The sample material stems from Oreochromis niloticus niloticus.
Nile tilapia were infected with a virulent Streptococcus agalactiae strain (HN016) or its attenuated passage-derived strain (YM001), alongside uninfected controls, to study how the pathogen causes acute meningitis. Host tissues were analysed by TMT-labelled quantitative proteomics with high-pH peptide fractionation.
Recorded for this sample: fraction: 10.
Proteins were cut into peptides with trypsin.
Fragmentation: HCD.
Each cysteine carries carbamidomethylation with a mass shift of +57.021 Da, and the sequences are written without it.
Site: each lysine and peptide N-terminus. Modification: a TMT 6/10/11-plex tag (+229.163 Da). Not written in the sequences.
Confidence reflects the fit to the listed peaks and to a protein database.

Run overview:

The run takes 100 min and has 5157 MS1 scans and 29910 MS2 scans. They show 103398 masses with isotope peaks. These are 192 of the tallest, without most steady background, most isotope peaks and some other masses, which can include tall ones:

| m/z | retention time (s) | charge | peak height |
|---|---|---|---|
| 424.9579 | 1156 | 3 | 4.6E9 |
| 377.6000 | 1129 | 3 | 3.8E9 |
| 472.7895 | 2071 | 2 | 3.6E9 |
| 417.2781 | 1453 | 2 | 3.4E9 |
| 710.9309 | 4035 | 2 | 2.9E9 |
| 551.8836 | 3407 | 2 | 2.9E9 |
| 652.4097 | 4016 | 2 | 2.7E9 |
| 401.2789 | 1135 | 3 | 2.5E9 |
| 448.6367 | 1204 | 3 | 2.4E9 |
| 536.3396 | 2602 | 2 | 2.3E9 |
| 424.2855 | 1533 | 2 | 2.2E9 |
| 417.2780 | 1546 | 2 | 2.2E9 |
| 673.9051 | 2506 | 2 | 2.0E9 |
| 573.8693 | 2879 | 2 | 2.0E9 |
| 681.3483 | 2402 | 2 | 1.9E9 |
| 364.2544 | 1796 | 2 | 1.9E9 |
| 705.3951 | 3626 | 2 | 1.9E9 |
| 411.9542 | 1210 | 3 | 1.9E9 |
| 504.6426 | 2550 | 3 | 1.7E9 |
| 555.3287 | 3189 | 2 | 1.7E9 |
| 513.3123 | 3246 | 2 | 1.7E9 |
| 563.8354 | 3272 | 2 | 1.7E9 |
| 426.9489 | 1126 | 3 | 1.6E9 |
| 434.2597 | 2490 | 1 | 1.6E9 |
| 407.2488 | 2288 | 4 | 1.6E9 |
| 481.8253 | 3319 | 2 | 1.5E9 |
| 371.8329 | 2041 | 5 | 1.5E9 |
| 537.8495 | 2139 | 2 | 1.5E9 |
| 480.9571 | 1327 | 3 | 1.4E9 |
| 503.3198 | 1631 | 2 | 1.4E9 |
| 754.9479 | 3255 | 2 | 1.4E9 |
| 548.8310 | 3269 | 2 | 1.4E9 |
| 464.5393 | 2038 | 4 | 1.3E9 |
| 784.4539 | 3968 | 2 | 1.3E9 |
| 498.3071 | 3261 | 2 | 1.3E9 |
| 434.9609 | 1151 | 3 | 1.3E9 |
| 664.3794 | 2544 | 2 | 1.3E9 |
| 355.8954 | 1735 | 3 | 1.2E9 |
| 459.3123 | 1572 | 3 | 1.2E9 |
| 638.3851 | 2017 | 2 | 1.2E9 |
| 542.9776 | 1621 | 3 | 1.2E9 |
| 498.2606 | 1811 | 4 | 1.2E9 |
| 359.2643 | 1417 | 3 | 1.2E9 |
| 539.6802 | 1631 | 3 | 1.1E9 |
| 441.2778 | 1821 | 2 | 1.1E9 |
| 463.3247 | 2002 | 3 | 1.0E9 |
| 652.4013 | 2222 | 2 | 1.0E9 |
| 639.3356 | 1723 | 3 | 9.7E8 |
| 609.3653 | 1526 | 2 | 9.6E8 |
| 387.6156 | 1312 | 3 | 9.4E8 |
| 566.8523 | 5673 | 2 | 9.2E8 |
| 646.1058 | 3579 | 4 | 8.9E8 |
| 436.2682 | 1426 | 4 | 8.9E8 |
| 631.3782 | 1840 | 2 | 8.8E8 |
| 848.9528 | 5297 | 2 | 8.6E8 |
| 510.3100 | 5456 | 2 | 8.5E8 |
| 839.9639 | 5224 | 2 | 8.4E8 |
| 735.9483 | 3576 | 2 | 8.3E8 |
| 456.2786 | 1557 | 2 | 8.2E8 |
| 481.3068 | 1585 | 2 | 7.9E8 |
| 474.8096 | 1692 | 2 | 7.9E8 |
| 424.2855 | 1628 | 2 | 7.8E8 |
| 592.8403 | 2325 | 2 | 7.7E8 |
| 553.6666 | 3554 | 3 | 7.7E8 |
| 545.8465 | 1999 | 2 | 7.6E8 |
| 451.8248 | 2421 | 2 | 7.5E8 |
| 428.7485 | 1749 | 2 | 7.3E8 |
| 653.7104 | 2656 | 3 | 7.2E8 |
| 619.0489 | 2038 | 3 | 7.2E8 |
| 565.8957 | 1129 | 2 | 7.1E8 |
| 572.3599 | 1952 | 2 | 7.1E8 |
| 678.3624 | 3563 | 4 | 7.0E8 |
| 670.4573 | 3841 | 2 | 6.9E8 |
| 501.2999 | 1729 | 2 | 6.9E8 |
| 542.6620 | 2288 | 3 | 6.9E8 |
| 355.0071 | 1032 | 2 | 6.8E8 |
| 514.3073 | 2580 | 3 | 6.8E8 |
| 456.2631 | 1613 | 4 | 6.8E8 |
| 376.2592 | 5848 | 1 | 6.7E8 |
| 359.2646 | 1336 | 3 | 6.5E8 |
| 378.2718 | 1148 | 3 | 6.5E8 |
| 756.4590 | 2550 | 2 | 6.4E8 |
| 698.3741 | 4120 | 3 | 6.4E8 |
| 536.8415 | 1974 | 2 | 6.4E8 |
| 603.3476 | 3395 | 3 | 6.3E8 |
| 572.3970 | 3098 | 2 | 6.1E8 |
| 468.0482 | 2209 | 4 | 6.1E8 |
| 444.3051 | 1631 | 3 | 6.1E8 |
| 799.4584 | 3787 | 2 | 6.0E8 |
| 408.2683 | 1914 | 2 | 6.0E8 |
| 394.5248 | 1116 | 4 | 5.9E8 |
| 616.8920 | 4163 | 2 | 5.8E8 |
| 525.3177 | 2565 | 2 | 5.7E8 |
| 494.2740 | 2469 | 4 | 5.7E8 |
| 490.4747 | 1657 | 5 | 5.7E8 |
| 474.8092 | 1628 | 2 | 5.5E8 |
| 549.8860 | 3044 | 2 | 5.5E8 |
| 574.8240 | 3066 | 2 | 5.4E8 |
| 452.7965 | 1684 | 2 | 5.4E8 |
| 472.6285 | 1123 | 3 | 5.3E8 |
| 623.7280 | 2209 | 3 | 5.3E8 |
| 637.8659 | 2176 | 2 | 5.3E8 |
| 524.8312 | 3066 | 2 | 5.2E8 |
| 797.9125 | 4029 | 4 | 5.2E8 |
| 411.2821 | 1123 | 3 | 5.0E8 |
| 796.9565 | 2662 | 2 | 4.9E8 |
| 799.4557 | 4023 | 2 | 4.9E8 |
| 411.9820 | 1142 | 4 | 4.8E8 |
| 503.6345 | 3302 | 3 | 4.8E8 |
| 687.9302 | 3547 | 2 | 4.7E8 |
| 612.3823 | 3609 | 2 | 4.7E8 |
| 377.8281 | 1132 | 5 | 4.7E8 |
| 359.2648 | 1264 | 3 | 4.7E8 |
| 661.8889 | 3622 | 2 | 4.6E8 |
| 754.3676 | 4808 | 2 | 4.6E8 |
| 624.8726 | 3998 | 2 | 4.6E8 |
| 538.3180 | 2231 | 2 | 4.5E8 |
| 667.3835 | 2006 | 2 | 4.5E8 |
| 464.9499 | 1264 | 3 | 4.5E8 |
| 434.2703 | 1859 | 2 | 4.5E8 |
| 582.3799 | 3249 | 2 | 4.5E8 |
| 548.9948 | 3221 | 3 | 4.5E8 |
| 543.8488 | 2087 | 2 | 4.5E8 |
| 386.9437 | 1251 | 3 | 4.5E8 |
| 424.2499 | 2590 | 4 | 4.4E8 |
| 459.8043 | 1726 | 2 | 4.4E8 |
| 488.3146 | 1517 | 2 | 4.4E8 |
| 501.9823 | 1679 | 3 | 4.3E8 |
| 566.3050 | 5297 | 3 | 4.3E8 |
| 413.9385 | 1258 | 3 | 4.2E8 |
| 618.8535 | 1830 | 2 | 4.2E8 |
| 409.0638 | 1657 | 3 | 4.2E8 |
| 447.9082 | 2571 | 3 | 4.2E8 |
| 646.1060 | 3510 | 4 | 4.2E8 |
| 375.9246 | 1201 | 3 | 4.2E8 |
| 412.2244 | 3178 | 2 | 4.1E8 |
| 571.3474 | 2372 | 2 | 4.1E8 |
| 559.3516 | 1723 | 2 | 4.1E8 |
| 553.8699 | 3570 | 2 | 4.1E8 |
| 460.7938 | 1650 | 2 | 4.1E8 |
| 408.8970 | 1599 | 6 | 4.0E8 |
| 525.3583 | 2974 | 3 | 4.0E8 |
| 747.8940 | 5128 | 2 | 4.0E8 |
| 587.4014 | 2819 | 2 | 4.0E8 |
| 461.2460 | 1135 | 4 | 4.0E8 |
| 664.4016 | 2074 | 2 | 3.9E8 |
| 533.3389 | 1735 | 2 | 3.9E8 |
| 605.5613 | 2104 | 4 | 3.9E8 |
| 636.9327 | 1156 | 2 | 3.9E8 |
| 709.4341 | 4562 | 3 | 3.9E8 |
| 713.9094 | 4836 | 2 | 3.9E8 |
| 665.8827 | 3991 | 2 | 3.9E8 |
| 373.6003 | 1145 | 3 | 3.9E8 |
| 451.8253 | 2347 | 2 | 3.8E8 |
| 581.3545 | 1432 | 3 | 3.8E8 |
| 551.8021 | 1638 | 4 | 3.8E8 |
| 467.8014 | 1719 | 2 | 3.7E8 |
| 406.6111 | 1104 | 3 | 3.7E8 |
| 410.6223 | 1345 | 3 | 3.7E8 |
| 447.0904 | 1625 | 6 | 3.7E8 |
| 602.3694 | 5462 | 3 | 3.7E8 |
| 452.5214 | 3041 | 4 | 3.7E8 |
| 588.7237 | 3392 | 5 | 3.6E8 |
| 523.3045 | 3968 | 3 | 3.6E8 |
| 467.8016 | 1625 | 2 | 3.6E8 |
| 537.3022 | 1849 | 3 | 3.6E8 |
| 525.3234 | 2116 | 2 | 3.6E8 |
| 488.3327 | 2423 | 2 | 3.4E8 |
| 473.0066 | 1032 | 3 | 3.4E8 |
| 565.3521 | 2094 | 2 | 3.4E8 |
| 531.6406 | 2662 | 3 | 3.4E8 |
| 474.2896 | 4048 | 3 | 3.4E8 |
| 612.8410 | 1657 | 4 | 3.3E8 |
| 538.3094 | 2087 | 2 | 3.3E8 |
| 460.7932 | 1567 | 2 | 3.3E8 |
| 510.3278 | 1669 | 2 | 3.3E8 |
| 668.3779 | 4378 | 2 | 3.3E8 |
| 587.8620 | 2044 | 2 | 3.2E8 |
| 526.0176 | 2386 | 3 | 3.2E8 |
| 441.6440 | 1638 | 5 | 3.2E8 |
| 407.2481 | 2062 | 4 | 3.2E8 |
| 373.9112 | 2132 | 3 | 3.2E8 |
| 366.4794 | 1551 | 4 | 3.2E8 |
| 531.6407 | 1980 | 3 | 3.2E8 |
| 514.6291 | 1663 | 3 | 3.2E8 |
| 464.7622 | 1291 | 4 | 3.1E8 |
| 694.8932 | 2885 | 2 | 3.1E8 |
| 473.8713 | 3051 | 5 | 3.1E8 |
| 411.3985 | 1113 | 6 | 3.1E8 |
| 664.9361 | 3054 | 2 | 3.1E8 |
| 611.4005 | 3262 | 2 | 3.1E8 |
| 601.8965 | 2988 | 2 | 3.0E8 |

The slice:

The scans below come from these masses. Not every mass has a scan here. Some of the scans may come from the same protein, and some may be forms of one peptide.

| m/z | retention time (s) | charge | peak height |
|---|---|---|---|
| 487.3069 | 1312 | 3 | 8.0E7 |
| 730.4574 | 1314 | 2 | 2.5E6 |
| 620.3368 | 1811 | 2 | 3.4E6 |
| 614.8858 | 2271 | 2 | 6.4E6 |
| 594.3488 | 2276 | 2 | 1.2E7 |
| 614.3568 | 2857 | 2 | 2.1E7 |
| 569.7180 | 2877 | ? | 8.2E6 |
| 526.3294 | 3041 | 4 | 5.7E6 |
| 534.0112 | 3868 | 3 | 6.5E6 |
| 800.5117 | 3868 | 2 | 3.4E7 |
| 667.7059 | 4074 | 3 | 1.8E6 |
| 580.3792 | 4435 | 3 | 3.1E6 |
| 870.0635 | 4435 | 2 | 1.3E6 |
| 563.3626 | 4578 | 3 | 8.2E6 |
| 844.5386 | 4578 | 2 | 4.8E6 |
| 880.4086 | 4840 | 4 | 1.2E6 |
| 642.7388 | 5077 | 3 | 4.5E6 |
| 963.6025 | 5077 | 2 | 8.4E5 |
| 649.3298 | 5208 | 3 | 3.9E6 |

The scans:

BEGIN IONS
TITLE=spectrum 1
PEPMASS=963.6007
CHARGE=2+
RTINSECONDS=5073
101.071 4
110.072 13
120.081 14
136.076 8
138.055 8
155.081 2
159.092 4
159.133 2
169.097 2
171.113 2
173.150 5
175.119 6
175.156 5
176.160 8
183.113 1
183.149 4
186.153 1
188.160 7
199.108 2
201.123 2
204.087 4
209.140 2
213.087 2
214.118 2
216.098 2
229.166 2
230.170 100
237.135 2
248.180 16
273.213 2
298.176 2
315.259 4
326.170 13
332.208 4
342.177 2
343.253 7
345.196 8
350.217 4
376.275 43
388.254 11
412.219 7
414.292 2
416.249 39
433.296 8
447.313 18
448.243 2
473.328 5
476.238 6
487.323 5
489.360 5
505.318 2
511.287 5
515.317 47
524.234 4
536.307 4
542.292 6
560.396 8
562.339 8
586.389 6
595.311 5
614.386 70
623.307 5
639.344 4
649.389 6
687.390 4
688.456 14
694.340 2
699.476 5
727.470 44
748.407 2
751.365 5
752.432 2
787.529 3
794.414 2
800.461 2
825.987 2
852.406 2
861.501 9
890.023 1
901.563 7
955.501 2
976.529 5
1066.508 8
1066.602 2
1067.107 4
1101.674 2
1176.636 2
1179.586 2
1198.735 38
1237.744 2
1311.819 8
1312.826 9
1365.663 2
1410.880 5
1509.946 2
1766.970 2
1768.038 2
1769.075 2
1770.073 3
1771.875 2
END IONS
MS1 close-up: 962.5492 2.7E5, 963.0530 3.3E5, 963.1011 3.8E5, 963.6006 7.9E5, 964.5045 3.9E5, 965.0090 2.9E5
Matched peaks:
376.28  y1
447.31  y2
560.40  y3
688.46  y4
787.53  y5
901.56  y6
1101.67  y8
1198.74  y9
1311.82  y10
1410.88  y11
1509.95  y12
416.25  b1
515.32  b2
614.39  b3
727.47  b4
1237.74  b9
388.25  a1
487.32  a2
586.39  a3
699.48  a4
171.11  PT-CO internal
183.11  TV-H2O internal
199.11  PT internal
201.12  TV internal
214.12  VN internal
298.18  PTV internal
342.18  NVQ internal
412.22  PTVN internal
511.29  PTVNV internal
639.34  PTVNVQ internal
101.07  immonium Q
159.09  immonium W
230.17  tag ion
1312.83  y10 isotope
Best candidate: WVVIPTVNVQLAK at M+1 [99%]
Protein: Bactericidal permeability-increasing protein (LOC100695019, A0A669D5B2)

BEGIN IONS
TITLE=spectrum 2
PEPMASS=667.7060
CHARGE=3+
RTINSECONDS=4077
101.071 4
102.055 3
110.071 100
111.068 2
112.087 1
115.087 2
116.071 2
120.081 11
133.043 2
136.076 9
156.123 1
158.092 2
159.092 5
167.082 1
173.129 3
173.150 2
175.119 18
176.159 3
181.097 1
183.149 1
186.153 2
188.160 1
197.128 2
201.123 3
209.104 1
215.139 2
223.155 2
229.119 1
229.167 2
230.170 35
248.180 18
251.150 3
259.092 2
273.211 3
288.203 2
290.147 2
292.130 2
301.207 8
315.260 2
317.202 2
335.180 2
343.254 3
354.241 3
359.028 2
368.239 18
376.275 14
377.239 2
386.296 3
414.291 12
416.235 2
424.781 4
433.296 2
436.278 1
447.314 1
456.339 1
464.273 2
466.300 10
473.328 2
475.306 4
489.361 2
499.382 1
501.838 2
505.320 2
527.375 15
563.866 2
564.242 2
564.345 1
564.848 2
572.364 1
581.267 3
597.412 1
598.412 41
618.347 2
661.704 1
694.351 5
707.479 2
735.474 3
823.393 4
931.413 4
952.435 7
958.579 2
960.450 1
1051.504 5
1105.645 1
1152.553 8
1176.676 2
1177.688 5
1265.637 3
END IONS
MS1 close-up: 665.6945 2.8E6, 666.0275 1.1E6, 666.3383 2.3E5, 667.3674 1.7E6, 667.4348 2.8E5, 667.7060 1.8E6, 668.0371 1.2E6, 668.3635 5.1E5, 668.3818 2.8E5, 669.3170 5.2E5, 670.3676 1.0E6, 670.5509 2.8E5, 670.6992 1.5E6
Matched peaks:
175.12  y1
290.15  y2
581.27  y4
694.35  y5
823.39  y6
952.44  y7
1051.50  y8
1152.55  y9
1265.64  y10
301.21  b1
414.29  b2
527.38  b3
598.41  b4
735.47  b5
368.24  b5(2+)
424.78  b6(2+)
475.31  b7(2+)
158.09  y1-NH3
564.24  y4-NH3
466.30  b7-H2O(2+)
273.21  a1
386.30  a2
499.38  a3
707.48  a5
173.13  TV-CO internal
197.13  LT-H2O internal
201.12  TV internal
209.10  AH internal
215.14  LT internal
223.16  HL-CO internal
229.12  VE internal
251.15  HL internal
259.09  EE internal
292.13  YQ internal
101.07  immonium Q
102.06  immonium E
110.07  immonium H
112.09  immonium R-NH3
136.08  immonium Y
230.17  tag ion
Best candidate: AIIAHLTVEEIYQDR at M+1 [99%]
Protein: Flotillin (FLOT1, A0A669BWN0)

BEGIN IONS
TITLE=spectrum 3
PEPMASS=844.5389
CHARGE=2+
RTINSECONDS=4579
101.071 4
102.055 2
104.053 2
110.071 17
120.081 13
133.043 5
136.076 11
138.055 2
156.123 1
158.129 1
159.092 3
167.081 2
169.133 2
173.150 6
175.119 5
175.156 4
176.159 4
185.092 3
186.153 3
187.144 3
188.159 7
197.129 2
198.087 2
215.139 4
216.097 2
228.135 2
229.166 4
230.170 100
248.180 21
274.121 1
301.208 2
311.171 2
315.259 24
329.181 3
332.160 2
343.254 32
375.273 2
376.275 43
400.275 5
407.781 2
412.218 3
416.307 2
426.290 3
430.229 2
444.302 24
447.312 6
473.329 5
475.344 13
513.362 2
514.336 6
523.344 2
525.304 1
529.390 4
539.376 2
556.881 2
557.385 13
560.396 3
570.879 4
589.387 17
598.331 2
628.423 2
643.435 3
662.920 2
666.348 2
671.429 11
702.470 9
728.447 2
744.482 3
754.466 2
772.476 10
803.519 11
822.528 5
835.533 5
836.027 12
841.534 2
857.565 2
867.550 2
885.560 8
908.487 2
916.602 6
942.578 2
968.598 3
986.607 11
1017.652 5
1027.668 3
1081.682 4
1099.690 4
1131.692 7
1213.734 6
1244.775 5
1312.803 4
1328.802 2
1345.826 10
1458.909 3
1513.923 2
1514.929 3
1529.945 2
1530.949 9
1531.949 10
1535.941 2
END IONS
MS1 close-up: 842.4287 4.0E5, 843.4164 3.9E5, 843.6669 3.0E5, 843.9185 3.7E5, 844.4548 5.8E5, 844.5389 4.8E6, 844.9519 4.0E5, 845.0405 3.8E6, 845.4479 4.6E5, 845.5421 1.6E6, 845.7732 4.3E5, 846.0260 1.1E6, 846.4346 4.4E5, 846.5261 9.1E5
Matched peaks:
376.28  y1
475.34  y2
589.39  y3
702.47  y4
803.52  y5
916.60  y6
1017.65  y7
1131.69  y8
1244.78  y9
1345.83  y10
343.25  b1
444.30  b2
557.39  b3
671.43  b4
772.48  b5
885.56  b6
986.61  b7
1099.69  b8
1213.73  b9
1312.80  b10
1328.80  y10-NH3
426.29  b2-H2O
539.38  b3-H2O
754.47  b5-H2O
867.55  b6-H2O
968.60  b7-H2O
1081.68  b8-H2O
315.26  a1
416.31  a2
529.39  a3
643.44  a4
744.48  a5
857.57  a6
835.53  precursor-H2O(2+)
836.03  precursor-NH3(2+)
187.14  TL-CO internal
197.13  TL-H2O internal
198.09  NT-H2O internal
215.14  TL internal
216.10  NT internal
228.14  LN internal
311.17  TLN-H2O internal
329.18  TLN internal
430.23  TLNT internal
230.17  tag ion
Best candidate: ITLNTLTLNVK [99%]
Protein: Flotillin (FLOT1, A0A669BWN0)

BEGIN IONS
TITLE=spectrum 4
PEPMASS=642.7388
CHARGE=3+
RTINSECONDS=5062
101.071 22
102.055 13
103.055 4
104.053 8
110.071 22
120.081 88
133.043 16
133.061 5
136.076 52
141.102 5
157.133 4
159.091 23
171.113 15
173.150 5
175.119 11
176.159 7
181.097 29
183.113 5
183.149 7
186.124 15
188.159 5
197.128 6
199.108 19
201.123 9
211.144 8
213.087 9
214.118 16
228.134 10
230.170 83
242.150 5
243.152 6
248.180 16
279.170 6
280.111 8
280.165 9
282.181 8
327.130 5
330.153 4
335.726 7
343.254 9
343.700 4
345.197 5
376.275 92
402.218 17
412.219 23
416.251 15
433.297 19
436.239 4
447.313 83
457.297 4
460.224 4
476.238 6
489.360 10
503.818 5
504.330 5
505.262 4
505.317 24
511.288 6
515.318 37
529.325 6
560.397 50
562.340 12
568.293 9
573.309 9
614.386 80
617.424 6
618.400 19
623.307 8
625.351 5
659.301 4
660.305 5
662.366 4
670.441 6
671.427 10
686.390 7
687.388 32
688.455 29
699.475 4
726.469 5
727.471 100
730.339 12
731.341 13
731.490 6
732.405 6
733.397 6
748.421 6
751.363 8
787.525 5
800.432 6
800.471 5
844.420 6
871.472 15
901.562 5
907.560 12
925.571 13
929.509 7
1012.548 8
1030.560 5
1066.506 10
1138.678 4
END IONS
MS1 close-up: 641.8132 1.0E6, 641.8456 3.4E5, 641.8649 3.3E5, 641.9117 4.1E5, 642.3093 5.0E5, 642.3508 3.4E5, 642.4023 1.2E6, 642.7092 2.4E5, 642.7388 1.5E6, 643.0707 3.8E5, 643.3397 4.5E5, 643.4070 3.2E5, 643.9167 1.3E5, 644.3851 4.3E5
Matched peaks:
376.28  y1
447.31  y2
560.40  y3
688.46  y4
787.53  y5
901.56  y6
416.25  b1
515.32  b2
614.39  b3
727.47  b4
925.57  b6
1138.68  b8
670.44  y4-H2O
671.43  y4-NH3
907.56  b6-H2O
699.48  a4
412.22  PTVN internal
511.29  PTVNV internal
101.07  immonium Q
159.09  immonium W
230.17  tag ion
Best candidate: WVVIPTVNVQLAK at M+1 [99%]
Protein: Bactericidal permeability-increasing protein (LOC100695019, A0A669D5B2)

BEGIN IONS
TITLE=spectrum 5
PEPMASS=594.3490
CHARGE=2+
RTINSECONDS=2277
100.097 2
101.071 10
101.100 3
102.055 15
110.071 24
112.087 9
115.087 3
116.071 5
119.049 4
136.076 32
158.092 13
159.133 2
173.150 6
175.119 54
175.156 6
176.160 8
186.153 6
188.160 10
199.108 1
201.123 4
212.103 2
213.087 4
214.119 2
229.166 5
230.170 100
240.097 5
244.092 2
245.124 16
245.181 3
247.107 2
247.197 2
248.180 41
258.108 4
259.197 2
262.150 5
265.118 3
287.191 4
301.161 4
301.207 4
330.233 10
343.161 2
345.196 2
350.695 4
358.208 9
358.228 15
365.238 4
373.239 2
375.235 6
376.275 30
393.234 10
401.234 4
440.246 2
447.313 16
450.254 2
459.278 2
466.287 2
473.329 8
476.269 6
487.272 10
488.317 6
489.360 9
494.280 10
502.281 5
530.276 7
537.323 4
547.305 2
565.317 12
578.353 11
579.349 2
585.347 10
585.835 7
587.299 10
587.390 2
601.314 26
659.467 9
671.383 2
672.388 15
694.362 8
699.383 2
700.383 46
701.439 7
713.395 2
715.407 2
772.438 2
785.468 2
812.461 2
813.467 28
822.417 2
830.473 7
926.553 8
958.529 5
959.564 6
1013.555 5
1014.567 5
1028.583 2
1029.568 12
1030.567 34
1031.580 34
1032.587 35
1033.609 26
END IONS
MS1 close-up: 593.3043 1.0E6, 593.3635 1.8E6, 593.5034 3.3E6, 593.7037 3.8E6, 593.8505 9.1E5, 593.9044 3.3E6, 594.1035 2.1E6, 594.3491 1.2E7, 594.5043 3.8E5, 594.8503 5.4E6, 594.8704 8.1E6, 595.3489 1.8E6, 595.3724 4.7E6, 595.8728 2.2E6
Matched peaks:
175.12  y1
262.15  y2
375.24  y3
488.32  y4
587.39  y5
830.47  y7
358.23  b1
487.27  b2
601.31  b3
700.38  b4
813.47  b5
926.55  b6
158.09  y1-NH3
245.12  y2-NH3
358.21  y3-NH3
812.46  y7-H2O
330.23  a1
459.28  a2
672.39  a4
785.47  a5
585.35  precursor-H2O(2+)
585.84  precursor-NH3(2+)
343.16  ENV internal
101.07  immonium Q
102.06  immonium E
112.09  immonium R-NH3
230.17  tag ion
Best candidate: QENVLLSR [99%]
Protein: Si:ch211-1a19.3 (si:ch211-1a19.3, A0A669EBW2)

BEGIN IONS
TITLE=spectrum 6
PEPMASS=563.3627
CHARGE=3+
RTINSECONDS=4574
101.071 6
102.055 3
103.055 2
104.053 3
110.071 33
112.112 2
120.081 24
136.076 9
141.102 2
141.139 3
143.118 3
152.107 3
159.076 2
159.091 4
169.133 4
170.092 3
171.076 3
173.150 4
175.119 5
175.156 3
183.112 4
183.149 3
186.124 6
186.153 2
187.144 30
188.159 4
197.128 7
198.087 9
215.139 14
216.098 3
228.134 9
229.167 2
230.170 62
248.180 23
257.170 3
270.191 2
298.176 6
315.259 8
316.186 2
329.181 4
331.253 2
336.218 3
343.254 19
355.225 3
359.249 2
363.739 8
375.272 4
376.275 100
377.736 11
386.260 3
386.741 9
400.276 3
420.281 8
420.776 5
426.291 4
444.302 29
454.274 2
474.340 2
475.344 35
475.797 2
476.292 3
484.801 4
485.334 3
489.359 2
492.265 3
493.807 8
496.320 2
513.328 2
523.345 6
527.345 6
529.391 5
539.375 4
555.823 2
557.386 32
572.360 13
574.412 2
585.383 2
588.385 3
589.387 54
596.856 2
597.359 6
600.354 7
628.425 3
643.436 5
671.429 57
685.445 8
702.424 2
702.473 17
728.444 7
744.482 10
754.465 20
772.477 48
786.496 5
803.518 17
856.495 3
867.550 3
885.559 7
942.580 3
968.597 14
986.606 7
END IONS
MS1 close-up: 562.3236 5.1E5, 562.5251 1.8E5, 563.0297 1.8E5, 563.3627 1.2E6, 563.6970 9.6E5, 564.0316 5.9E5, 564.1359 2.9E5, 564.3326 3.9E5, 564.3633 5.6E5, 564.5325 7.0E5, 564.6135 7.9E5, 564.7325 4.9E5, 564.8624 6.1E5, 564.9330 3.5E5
The same neutral mass as scan 3, at another charge and at about the same time. Shared peaks include that scan's b5, b6, b7, y1, y2, y3, y4 and y5.
Matched peaks:
376.28  y1
475.34  y2
589.39  y3
702.47  y4
803.52  y5
343.25  b1
444.30  b2
557.39  b3
671.43  b4
772.48  b5
885.56  b6
986.61  b7
359.25  y1-NH3
572.36  y3-NH3
685.45  y4-NH3
786.50  y5-NH3
426.29  b2-H2O
539.38  b3-H2O
754.47  b5-H2O
867.55  b6-H2O
968.60  b7-H2O
315.26  a1
529.39  a3
643.44  a4
744.48  a5
187.14  TL-CO internal
197.13  TL-H2O internal
198.09  NT-H2O internal
215.14  TL internal
216.10  NT internal
228.13  LN internal
298.18  TLT-H2O internal
316.19  TLT internal
329.18  TLN internal
230.17  tag ion
Best candidate: ITLNTLTLNVK [99%]
Protein: Flotillin (FLOT1, A0A669BWN0)

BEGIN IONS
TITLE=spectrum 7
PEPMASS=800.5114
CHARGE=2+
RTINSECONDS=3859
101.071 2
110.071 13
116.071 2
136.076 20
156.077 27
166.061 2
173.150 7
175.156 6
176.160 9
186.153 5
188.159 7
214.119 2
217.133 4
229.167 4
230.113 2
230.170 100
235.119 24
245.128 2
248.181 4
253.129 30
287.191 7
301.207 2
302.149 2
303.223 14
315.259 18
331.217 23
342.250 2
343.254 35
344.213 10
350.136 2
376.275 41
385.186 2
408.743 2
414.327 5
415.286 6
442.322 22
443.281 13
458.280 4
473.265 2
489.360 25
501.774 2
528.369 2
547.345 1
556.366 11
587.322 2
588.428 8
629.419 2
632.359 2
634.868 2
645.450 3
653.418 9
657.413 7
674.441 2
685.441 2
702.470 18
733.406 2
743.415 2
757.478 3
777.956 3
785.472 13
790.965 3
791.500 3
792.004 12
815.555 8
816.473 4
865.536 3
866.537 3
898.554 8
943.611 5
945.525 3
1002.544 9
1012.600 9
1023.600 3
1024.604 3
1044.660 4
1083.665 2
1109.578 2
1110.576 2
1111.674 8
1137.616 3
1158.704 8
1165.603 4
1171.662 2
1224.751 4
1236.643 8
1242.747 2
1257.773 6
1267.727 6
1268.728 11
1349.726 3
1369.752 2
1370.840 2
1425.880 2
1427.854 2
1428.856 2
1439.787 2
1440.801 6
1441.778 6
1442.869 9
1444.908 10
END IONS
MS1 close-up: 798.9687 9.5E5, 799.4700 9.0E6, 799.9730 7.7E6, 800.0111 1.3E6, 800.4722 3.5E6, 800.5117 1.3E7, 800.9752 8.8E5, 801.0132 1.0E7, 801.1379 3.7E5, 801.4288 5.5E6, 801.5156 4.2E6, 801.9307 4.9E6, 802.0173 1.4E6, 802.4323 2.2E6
Matched peaks:
376.28  y1
489.36  y2
588.43  y3
702.47  y4
815.56  y5
943.61  y6
1044.66  y7
1158.70  y8
1257.77  y9
343.25  b1
442.32  b2
556.37  b3
657.41  b4
785.47  b5
898.55  b6
1012.60  b7
1111.67  b8
1224.75  b9
685.44  y4-NH3
315.26  a1
414.33  a2
528.37  a3
629.42  a4
757.48  a5
1083.67  a8
791.50  precursor-H2O(2+)
792.00  precursor-NH3(2+)
101.07  immonium Q
230.17  tag ion
Best candidate: LVNTQLNVLK [99%]
Protein: Bactericidal permeability-increasing protein (LOC100695019, A0A669D5B2)
Likely interfering peptide: TPFGTYGGVLK, 2+, precursor 799.47. Ions: b4 632.36, y4 645.45, b5 733.41, y6 865.54, y8 1023.60, b9 1109.58, y10 1267.73

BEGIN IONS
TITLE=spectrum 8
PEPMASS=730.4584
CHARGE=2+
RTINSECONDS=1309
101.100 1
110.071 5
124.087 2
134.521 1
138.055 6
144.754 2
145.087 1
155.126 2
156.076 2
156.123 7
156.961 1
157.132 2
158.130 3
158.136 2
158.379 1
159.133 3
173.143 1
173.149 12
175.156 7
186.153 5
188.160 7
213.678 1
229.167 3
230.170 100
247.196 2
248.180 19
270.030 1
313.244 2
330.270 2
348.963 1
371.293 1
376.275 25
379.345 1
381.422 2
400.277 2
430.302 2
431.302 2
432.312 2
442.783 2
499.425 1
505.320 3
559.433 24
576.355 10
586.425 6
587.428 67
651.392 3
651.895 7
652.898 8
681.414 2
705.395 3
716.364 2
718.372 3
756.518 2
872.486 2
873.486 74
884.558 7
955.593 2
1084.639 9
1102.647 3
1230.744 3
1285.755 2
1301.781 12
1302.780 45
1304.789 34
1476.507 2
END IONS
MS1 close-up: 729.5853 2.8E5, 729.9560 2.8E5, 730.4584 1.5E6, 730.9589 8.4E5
Matched peaks:
376.28  y1
505.32  y2
576.36  y3
705.40  y4
873.49  y6
587.43  b1
884.56  b4
442.78  b4(2+)
955.59  b5
1084.64  b6
559.43  a1
230.17  tag ion
Best candidate: KPAEAEK [90%]
Protein: Flotillin (FLOT1, A0A669BWN0)

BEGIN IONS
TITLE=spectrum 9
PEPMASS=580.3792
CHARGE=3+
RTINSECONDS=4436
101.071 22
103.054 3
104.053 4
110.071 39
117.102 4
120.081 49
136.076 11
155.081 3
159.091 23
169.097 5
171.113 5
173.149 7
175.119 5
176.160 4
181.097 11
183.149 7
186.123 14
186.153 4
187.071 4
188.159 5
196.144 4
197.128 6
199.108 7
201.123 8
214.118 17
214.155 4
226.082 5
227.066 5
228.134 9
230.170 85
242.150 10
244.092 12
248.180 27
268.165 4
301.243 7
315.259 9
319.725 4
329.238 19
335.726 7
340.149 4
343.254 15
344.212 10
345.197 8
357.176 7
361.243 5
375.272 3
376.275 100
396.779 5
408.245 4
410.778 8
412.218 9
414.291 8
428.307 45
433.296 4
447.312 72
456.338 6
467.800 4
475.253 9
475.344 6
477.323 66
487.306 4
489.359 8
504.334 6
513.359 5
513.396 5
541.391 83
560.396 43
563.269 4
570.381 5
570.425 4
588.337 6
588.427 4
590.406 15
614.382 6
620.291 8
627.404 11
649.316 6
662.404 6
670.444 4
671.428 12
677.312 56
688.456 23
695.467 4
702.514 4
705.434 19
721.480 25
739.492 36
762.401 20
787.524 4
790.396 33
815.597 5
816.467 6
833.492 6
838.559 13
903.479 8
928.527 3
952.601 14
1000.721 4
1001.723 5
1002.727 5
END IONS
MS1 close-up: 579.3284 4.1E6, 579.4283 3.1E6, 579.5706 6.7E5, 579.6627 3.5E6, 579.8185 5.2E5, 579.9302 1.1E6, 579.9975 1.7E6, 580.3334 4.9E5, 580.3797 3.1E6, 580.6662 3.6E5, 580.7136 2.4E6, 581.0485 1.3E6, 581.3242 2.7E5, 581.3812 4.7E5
Matched peaks:
376.28  y1
447.31  y2
560.40  y3
688.46  y4
787.52  y5
329.24  b1
428.31  b2
541.39  b3
739.49  b5
838.56  b6
952.60  b7
670.44  y4-H2O
671.43  y4-NH3
721.48  b5-H2O
301.24  a1
513.40  a3
412.22  PTVN internal
101.07  immonium Q
230.17  tag ion
Best candidate: VVIPTVNVQLAK [99%]
Protein: Bactericidal permeability-increasing protein (LOC100695019, A0A669D5B2)

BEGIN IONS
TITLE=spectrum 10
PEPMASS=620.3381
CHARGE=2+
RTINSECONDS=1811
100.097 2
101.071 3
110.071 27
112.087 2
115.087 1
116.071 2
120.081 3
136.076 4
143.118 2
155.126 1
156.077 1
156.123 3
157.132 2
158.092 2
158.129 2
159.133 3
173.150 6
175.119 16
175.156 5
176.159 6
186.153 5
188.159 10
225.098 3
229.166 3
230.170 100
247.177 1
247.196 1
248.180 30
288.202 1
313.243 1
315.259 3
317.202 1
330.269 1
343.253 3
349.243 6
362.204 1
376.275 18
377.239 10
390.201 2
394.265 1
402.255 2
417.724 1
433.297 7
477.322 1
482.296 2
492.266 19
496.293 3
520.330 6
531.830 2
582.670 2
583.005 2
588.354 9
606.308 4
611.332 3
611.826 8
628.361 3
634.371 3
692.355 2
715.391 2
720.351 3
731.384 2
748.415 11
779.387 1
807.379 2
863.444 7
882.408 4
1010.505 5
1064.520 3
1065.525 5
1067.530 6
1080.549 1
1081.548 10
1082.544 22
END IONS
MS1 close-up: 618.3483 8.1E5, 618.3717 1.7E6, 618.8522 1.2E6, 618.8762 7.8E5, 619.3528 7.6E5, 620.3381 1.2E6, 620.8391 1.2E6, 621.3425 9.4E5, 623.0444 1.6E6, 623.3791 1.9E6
Matched peaks:
376.28  y1
433.30  y2
520.33  y3
634.37  y4
748.42  y5
863.44  y6
377.24  b1
492.27  b2
606.31  b3
720.35  b4
807.38  b5
731.38  y5-NH3
349.24  a1
692.36  a4
779.39  a5
611.33  precursor-H2O(2+)
611.83  precursor-NH3(2+)
120.08  immonium F
230.17  tag ion
Best candidate: FDNNSGK [99%]
Protein: Striatin (STRN, A0A669AYY4)

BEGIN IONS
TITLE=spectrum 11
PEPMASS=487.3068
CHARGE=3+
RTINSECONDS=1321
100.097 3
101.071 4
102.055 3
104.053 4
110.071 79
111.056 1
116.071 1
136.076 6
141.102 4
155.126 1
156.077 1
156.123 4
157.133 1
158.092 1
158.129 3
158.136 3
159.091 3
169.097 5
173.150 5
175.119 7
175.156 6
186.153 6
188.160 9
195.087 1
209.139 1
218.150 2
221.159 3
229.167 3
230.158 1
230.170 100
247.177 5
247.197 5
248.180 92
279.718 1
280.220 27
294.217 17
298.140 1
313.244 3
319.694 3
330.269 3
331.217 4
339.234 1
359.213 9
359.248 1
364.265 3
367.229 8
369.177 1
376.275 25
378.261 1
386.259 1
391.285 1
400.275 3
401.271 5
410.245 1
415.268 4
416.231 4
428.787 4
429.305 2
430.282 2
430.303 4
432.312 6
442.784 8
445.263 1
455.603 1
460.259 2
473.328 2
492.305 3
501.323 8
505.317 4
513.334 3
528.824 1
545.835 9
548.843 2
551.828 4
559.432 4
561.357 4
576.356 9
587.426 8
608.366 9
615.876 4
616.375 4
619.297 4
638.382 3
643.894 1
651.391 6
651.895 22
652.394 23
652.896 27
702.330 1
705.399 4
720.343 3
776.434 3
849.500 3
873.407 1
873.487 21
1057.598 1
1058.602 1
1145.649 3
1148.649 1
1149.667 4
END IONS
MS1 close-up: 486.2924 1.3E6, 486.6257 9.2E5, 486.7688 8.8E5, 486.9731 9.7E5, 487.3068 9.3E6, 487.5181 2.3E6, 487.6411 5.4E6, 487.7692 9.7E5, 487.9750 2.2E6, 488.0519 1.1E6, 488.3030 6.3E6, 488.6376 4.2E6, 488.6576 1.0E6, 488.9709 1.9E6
Same neutral mass as scan 8, in a different charge state and at about the same time. The peaks in common include that scan's b1, b4(2+), y1, y2, y3, y4 and y6.
Matched peaks:
376.28  y1
505.32  y2
576.36  y3
705.40  y4
776.43  y5
873.49  y6
587.43  b1
294.22  b1(2+)
378.26  b3(2+)
442.78  b4(2+)
359.25  y1-NH3
559.43  a1
102.06  immonium E
230.17  tag ion
Best candidate: KPAEAEK [90%]
Protein: Flotillin (FLOT1, A0A669BWN0)

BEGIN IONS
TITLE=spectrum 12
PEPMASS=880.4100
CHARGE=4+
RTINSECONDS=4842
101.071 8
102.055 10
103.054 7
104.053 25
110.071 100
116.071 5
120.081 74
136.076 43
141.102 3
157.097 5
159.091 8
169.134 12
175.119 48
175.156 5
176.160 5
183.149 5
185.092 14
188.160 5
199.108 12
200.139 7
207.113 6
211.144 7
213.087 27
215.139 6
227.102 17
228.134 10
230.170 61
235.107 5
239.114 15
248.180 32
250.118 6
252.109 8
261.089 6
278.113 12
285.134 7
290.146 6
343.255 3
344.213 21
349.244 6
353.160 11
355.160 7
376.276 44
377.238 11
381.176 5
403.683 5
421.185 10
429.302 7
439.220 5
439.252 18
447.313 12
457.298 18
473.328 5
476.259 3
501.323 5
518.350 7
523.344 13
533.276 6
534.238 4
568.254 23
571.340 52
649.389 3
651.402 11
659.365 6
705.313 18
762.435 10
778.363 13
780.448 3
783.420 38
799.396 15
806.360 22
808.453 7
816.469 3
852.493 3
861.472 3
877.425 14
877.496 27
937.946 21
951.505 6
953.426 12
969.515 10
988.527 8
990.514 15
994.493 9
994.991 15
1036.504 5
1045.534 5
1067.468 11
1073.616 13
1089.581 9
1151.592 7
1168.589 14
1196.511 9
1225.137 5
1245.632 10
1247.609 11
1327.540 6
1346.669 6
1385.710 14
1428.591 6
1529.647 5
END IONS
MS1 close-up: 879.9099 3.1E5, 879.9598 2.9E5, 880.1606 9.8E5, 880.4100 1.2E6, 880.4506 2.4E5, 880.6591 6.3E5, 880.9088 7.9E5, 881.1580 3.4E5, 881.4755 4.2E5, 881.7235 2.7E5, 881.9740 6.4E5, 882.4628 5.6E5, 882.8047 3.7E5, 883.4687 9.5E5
Matched peaks:
175.12  y1
290.15  y2
421.19  y3
568.25  y4
705.31  y5
353.16  y5(2+)
806.36  y6
403.68  y6(2+)
953.43  y7
1067.47  y8
534.24  y8(2+)
1196.51  y9
1327.54  y10
1428.59  y11
1529.65  y12
344.21  b1
457.30  b2
571.34  b3
783.42  b5
969.52  b7
1245.63  b9
1346.67  b10
799.40  b12(2+)
937.95  b14(2+)
994.49  b15(2+)
951.51  b7-H2O
1036.50  b16-NH3(2+)
429.30  a2
185.09  PD-CO internal
200.14  IN-CO internal
207.11  SF-CO internal
213.09  PD internal
215.14  IT internal
228.13  IN internal
235.11  SF internal
239.11  TH internal
250.12  NY-CO internal
252.11  HN internal
261.09  ME internal
278.11  NY internal
285.13  HF internal
102.06  immonium E
104.05  immonium M
110.07  immonium H
120.08  immonium F
136.08  immonium Y
230.17  tag ion
994.99  b15(2+) isotope
Best candidate: NINPDVSFETHNYNITTMENFTHFMDR at M+2 [99%]
Protein: Ubiquitin-like modifier-activating enzyme 5 (UBA5, A0A669CLC8)

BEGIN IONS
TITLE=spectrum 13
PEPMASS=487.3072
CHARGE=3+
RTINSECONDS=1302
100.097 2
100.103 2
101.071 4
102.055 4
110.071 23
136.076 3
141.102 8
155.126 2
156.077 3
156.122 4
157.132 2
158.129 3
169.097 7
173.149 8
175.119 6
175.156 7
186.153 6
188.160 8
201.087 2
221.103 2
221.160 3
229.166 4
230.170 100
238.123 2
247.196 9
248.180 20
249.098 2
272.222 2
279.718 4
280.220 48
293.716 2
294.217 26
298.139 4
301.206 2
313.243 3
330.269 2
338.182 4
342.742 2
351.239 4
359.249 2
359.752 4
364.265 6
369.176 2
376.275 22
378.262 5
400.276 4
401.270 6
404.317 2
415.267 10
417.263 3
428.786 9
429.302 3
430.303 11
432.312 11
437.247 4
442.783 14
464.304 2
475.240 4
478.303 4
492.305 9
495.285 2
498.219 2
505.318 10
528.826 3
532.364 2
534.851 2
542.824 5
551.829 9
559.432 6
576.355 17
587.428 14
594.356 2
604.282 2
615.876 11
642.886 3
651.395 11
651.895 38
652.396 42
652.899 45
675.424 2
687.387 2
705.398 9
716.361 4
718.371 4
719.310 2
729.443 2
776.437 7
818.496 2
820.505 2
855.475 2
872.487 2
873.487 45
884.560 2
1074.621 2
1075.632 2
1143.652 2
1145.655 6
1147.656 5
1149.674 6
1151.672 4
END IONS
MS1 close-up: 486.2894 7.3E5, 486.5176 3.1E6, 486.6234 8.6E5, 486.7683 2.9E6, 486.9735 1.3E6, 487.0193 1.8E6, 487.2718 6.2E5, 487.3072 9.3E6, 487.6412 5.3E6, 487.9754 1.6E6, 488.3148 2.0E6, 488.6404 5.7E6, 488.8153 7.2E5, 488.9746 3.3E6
Same precursor as scan 11 and at about the same time. Shared peaks include scan 11's b3(2+), b4(2+), y1, y2, y3, y4, y5 and y6.
Matched peaks:
376.28  y1
505.32  y2
576.36  y3
705.40  y4
776.44  y5
873.49  y6
437.25  y6(2+)
587.43  b1
294.22  b1(2+)
342.74  b2(2+)
378.26  b3(2+)
884.56  b4
442.78  b4(2+)
478.30  b5(2+)
542.82  b6(2+)
359.25  y1-NH3
687.39  y4-H2O
855.48  y6-H2O
559.43  a1
298.14  PAE internal
369.18  PAEA internal
498.22  PAEAE internal
102.06  immonium E
230.17  tag ion
Best candidate: KPAEAEK [99%]
Protein: Flotillin (FLOT1, A0A669BWN0)

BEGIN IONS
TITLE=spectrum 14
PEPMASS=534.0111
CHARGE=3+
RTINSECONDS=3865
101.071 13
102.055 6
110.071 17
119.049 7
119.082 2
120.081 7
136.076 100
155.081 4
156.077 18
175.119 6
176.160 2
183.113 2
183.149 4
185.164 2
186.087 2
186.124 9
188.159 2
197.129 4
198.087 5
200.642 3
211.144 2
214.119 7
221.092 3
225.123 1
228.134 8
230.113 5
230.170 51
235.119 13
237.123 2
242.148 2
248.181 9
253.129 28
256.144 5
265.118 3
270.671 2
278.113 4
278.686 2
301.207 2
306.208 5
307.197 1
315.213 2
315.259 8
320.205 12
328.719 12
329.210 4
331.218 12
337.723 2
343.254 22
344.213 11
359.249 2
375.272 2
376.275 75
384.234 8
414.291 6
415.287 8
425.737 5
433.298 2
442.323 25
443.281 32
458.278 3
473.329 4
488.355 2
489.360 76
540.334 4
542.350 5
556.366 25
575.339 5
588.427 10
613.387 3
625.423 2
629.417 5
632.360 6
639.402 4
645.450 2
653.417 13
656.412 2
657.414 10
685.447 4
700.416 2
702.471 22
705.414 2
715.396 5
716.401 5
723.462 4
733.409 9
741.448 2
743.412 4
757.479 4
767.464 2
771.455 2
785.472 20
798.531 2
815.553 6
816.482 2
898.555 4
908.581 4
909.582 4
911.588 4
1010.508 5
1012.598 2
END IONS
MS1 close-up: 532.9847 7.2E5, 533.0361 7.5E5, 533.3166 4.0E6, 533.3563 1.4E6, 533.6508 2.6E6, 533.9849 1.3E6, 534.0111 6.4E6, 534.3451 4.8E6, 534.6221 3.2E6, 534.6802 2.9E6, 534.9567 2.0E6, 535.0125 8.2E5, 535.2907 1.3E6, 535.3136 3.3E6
The same neutral mass as scan 7, at another charge and at about the same time. Shared peaks include scan 7's b5, b6, b7, y1, y2, y3, y4 and y5.
Matched peaks:
376.28  y1
489.36  y2
588.43  y3
702.47  y4
815.55  y5
343.25  b1
442.32  b2
556.37  b3
657.41  b4
785.47  b5
898.56  b6
1012.60  b7
359.25  y1-NH3
685.45  y4-NH3
798.53  y5-NH3
639.40  b4-H2O
767.46  b5-H2O
315.26  a1
629.42  a4
757.48  a5
101.07  immonium Q
230.17  tag ion
Best candidate: LVNTQLNVLK [99%]
Protein: Bactericidal permeability-increasing protein (LOC100695019, A0A669D5B2)
Likely interfering peptide: TPFGTYGGVLK, 3+, precursor 533.32. Ions: b3 575.34, b4 632.36, y4 645.45, b5 733.41, b8 1010.51

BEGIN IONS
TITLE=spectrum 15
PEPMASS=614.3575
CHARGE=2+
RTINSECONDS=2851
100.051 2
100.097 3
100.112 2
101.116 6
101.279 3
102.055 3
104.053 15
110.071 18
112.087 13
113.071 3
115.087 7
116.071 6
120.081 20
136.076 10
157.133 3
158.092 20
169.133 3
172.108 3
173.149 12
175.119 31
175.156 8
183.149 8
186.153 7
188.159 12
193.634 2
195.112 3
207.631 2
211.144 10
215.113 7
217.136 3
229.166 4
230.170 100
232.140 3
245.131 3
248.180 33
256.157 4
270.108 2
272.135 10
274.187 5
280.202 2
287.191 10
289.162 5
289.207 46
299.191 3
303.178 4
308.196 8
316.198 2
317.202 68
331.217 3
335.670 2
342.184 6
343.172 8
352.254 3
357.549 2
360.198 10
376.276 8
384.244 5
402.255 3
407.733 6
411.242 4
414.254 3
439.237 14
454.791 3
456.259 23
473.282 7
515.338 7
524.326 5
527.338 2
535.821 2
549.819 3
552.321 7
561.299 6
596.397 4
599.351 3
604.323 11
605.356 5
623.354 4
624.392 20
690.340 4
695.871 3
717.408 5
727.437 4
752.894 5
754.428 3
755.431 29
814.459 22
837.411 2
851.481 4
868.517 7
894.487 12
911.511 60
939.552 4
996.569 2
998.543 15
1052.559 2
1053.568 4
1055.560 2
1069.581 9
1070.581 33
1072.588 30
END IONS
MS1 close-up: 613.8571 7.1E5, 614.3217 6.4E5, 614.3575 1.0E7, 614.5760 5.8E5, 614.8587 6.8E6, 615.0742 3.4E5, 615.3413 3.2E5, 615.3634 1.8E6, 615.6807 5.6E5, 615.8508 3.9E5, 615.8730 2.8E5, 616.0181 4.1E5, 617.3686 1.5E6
Matched peaks:
175.12  y1
232.14  y2
289.16  y3
360.20  y4
473.28  y5
604.32  y6
717.41  y7
814.46  y8
407.73  y8(2+)
911.51  y9
456.26  y9(2+)
317.20  b1
414.25  b2
624.39  b4
755.43  b5
868.52  b6
939.55  b7
996.57  b8
158.09  y1-NH3
215.11  y2-NH3
272.14  y3-NH3
343.17  y4-NH3
894.49  y9-NH3
289.21  a1
596.40  a4
727.44  a5
605.36  precursor-H2O(2+)
183.15  PL-CO internal
195.11  PP internal
211.14  PL internal
217.14  LM-CO internal
245.13  LM internal
308.20  PPL internal
342.18  PLM internal
439.24  PPLM internal
552.32  PPLMI internal
623.35  PPLMIA internal
104.05  immonium M
112.09  immonium R-NH3
230.17  tag ion
Best candidate: SPPLMIAGGR [99%]
Protein: Flotillin (FLOT1, A0A669BWN0)

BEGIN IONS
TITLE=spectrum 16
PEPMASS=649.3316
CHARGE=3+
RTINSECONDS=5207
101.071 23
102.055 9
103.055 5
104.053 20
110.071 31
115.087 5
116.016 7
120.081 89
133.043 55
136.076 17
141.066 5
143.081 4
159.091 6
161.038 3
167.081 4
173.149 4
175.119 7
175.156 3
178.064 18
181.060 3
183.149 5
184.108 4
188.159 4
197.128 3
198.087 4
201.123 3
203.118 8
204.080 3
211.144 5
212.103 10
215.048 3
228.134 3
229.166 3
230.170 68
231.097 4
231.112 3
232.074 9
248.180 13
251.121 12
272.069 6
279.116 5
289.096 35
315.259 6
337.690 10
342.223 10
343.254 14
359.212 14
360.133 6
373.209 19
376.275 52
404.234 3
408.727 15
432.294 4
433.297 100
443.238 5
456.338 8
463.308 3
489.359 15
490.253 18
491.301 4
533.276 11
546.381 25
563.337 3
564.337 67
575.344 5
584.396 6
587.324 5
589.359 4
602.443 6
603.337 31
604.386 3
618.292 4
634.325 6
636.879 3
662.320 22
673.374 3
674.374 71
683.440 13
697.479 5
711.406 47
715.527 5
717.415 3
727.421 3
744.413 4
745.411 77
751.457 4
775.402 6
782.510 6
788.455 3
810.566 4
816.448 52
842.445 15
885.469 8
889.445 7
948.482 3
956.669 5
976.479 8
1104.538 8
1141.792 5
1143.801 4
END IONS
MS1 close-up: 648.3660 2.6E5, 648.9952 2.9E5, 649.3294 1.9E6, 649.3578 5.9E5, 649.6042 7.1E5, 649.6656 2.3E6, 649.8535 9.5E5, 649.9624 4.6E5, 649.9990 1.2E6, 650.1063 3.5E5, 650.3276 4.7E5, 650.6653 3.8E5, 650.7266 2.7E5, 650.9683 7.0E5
Matched peaks:
376.28  y1
433.30  y2
564.34  y3
711.41  y4
842.45  y5
359.21  b1
490.25  b2
603.34  b3
674.37  b4
745.41  b5
816.45  b6
976.48  b7
1104.54  b8
575.34  a3
717.42  a5
788.46  a6
948.48  a7
115.09  AA-CO internal
143.08  AA internal
204.08  AC-CO internal
232.07  AC internal
251.12  MF-CO internal
279.12  MF internal
289.10  CQ internal
360.13  ACQ internal
101.07  immonium Q
102.06  immonium E
104.05  immonium M
120.08  immonium F
133.04  immonium C(cam)
230.17  tag ion
Best candidate: EMLAAACQMFMGK [99%]
Protein: Flotillin (FLOT1, A0A669BWN0)

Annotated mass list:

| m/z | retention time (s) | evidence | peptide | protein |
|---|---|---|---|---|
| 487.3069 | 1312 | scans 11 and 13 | KPAEAEK | FLOT1 |
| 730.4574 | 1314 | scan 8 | KPAEAEK | FLOT1 |
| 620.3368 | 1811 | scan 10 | FDNNSGK | STRN |
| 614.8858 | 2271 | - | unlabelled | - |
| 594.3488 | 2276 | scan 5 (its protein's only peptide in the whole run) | QENVLLSR | si:ch211-1a19.3 (rests on one peptide) |
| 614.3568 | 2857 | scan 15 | SPPLMIAGGR | FLOT1 |
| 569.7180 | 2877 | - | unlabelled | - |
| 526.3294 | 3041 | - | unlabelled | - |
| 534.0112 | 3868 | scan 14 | LVNTQLNVLK | Bactericidal permeability-increasing protein (A0A669D5B2) |
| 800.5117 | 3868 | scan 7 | LVNTQLNVLK | Bactericidal permeability-increasing protein (A0A669D5B2) |
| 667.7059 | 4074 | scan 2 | AIIAHLTVEEIYQDR at M+1 | FLOT1 |
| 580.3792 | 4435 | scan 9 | VVIPTVNVQLAK | Bactericidal permeability-increasing protein (A0A669D5B2) |
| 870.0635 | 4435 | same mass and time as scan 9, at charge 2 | VVIPTVNVQLAK | Bactericidal permeability-increasing protein (A0A669D5B2) |
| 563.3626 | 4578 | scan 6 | ITLNTLTLNVK | FLOT1 |
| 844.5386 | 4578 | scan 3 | ITLNTLTLNVK | FLOT1 |
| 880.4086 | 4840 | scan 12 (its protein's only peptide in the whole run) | NINPDVSFETHNYNITTMENFTHFMDR at M+2 | UBA5 (rests on one peptide) |
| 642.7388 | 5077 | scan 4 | WVVIPTVNVQLAK at M+1 | Bactericidal permeability-increasing protein (A0A669D5B2) |
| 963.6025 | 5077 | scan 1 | WVVIPTVNVQLAK at M+1 | Bactericidal permeability-increasing protein (A0A669D5B2) |
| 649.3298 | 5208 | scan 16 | EMLAAACQMFMGK | FLOT1 |

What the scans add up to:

- Scans 1, 4, 7, 9 and 14: 3 peptides of Bactericidal permeability-increasing protein (LOC100695019, A0A669D5B2). These scans cover residues 427-439 and 451-460 of its 472 residues.
- Scans 2, 3, 6, 8, 11, 13, 15 and 16: 5 peptides of Flotillin (FLOT1, A0A669BWN0). These scans cover residues 19-28, 41-51, 79-91, 110-124 and 285-291 of its 427 residues.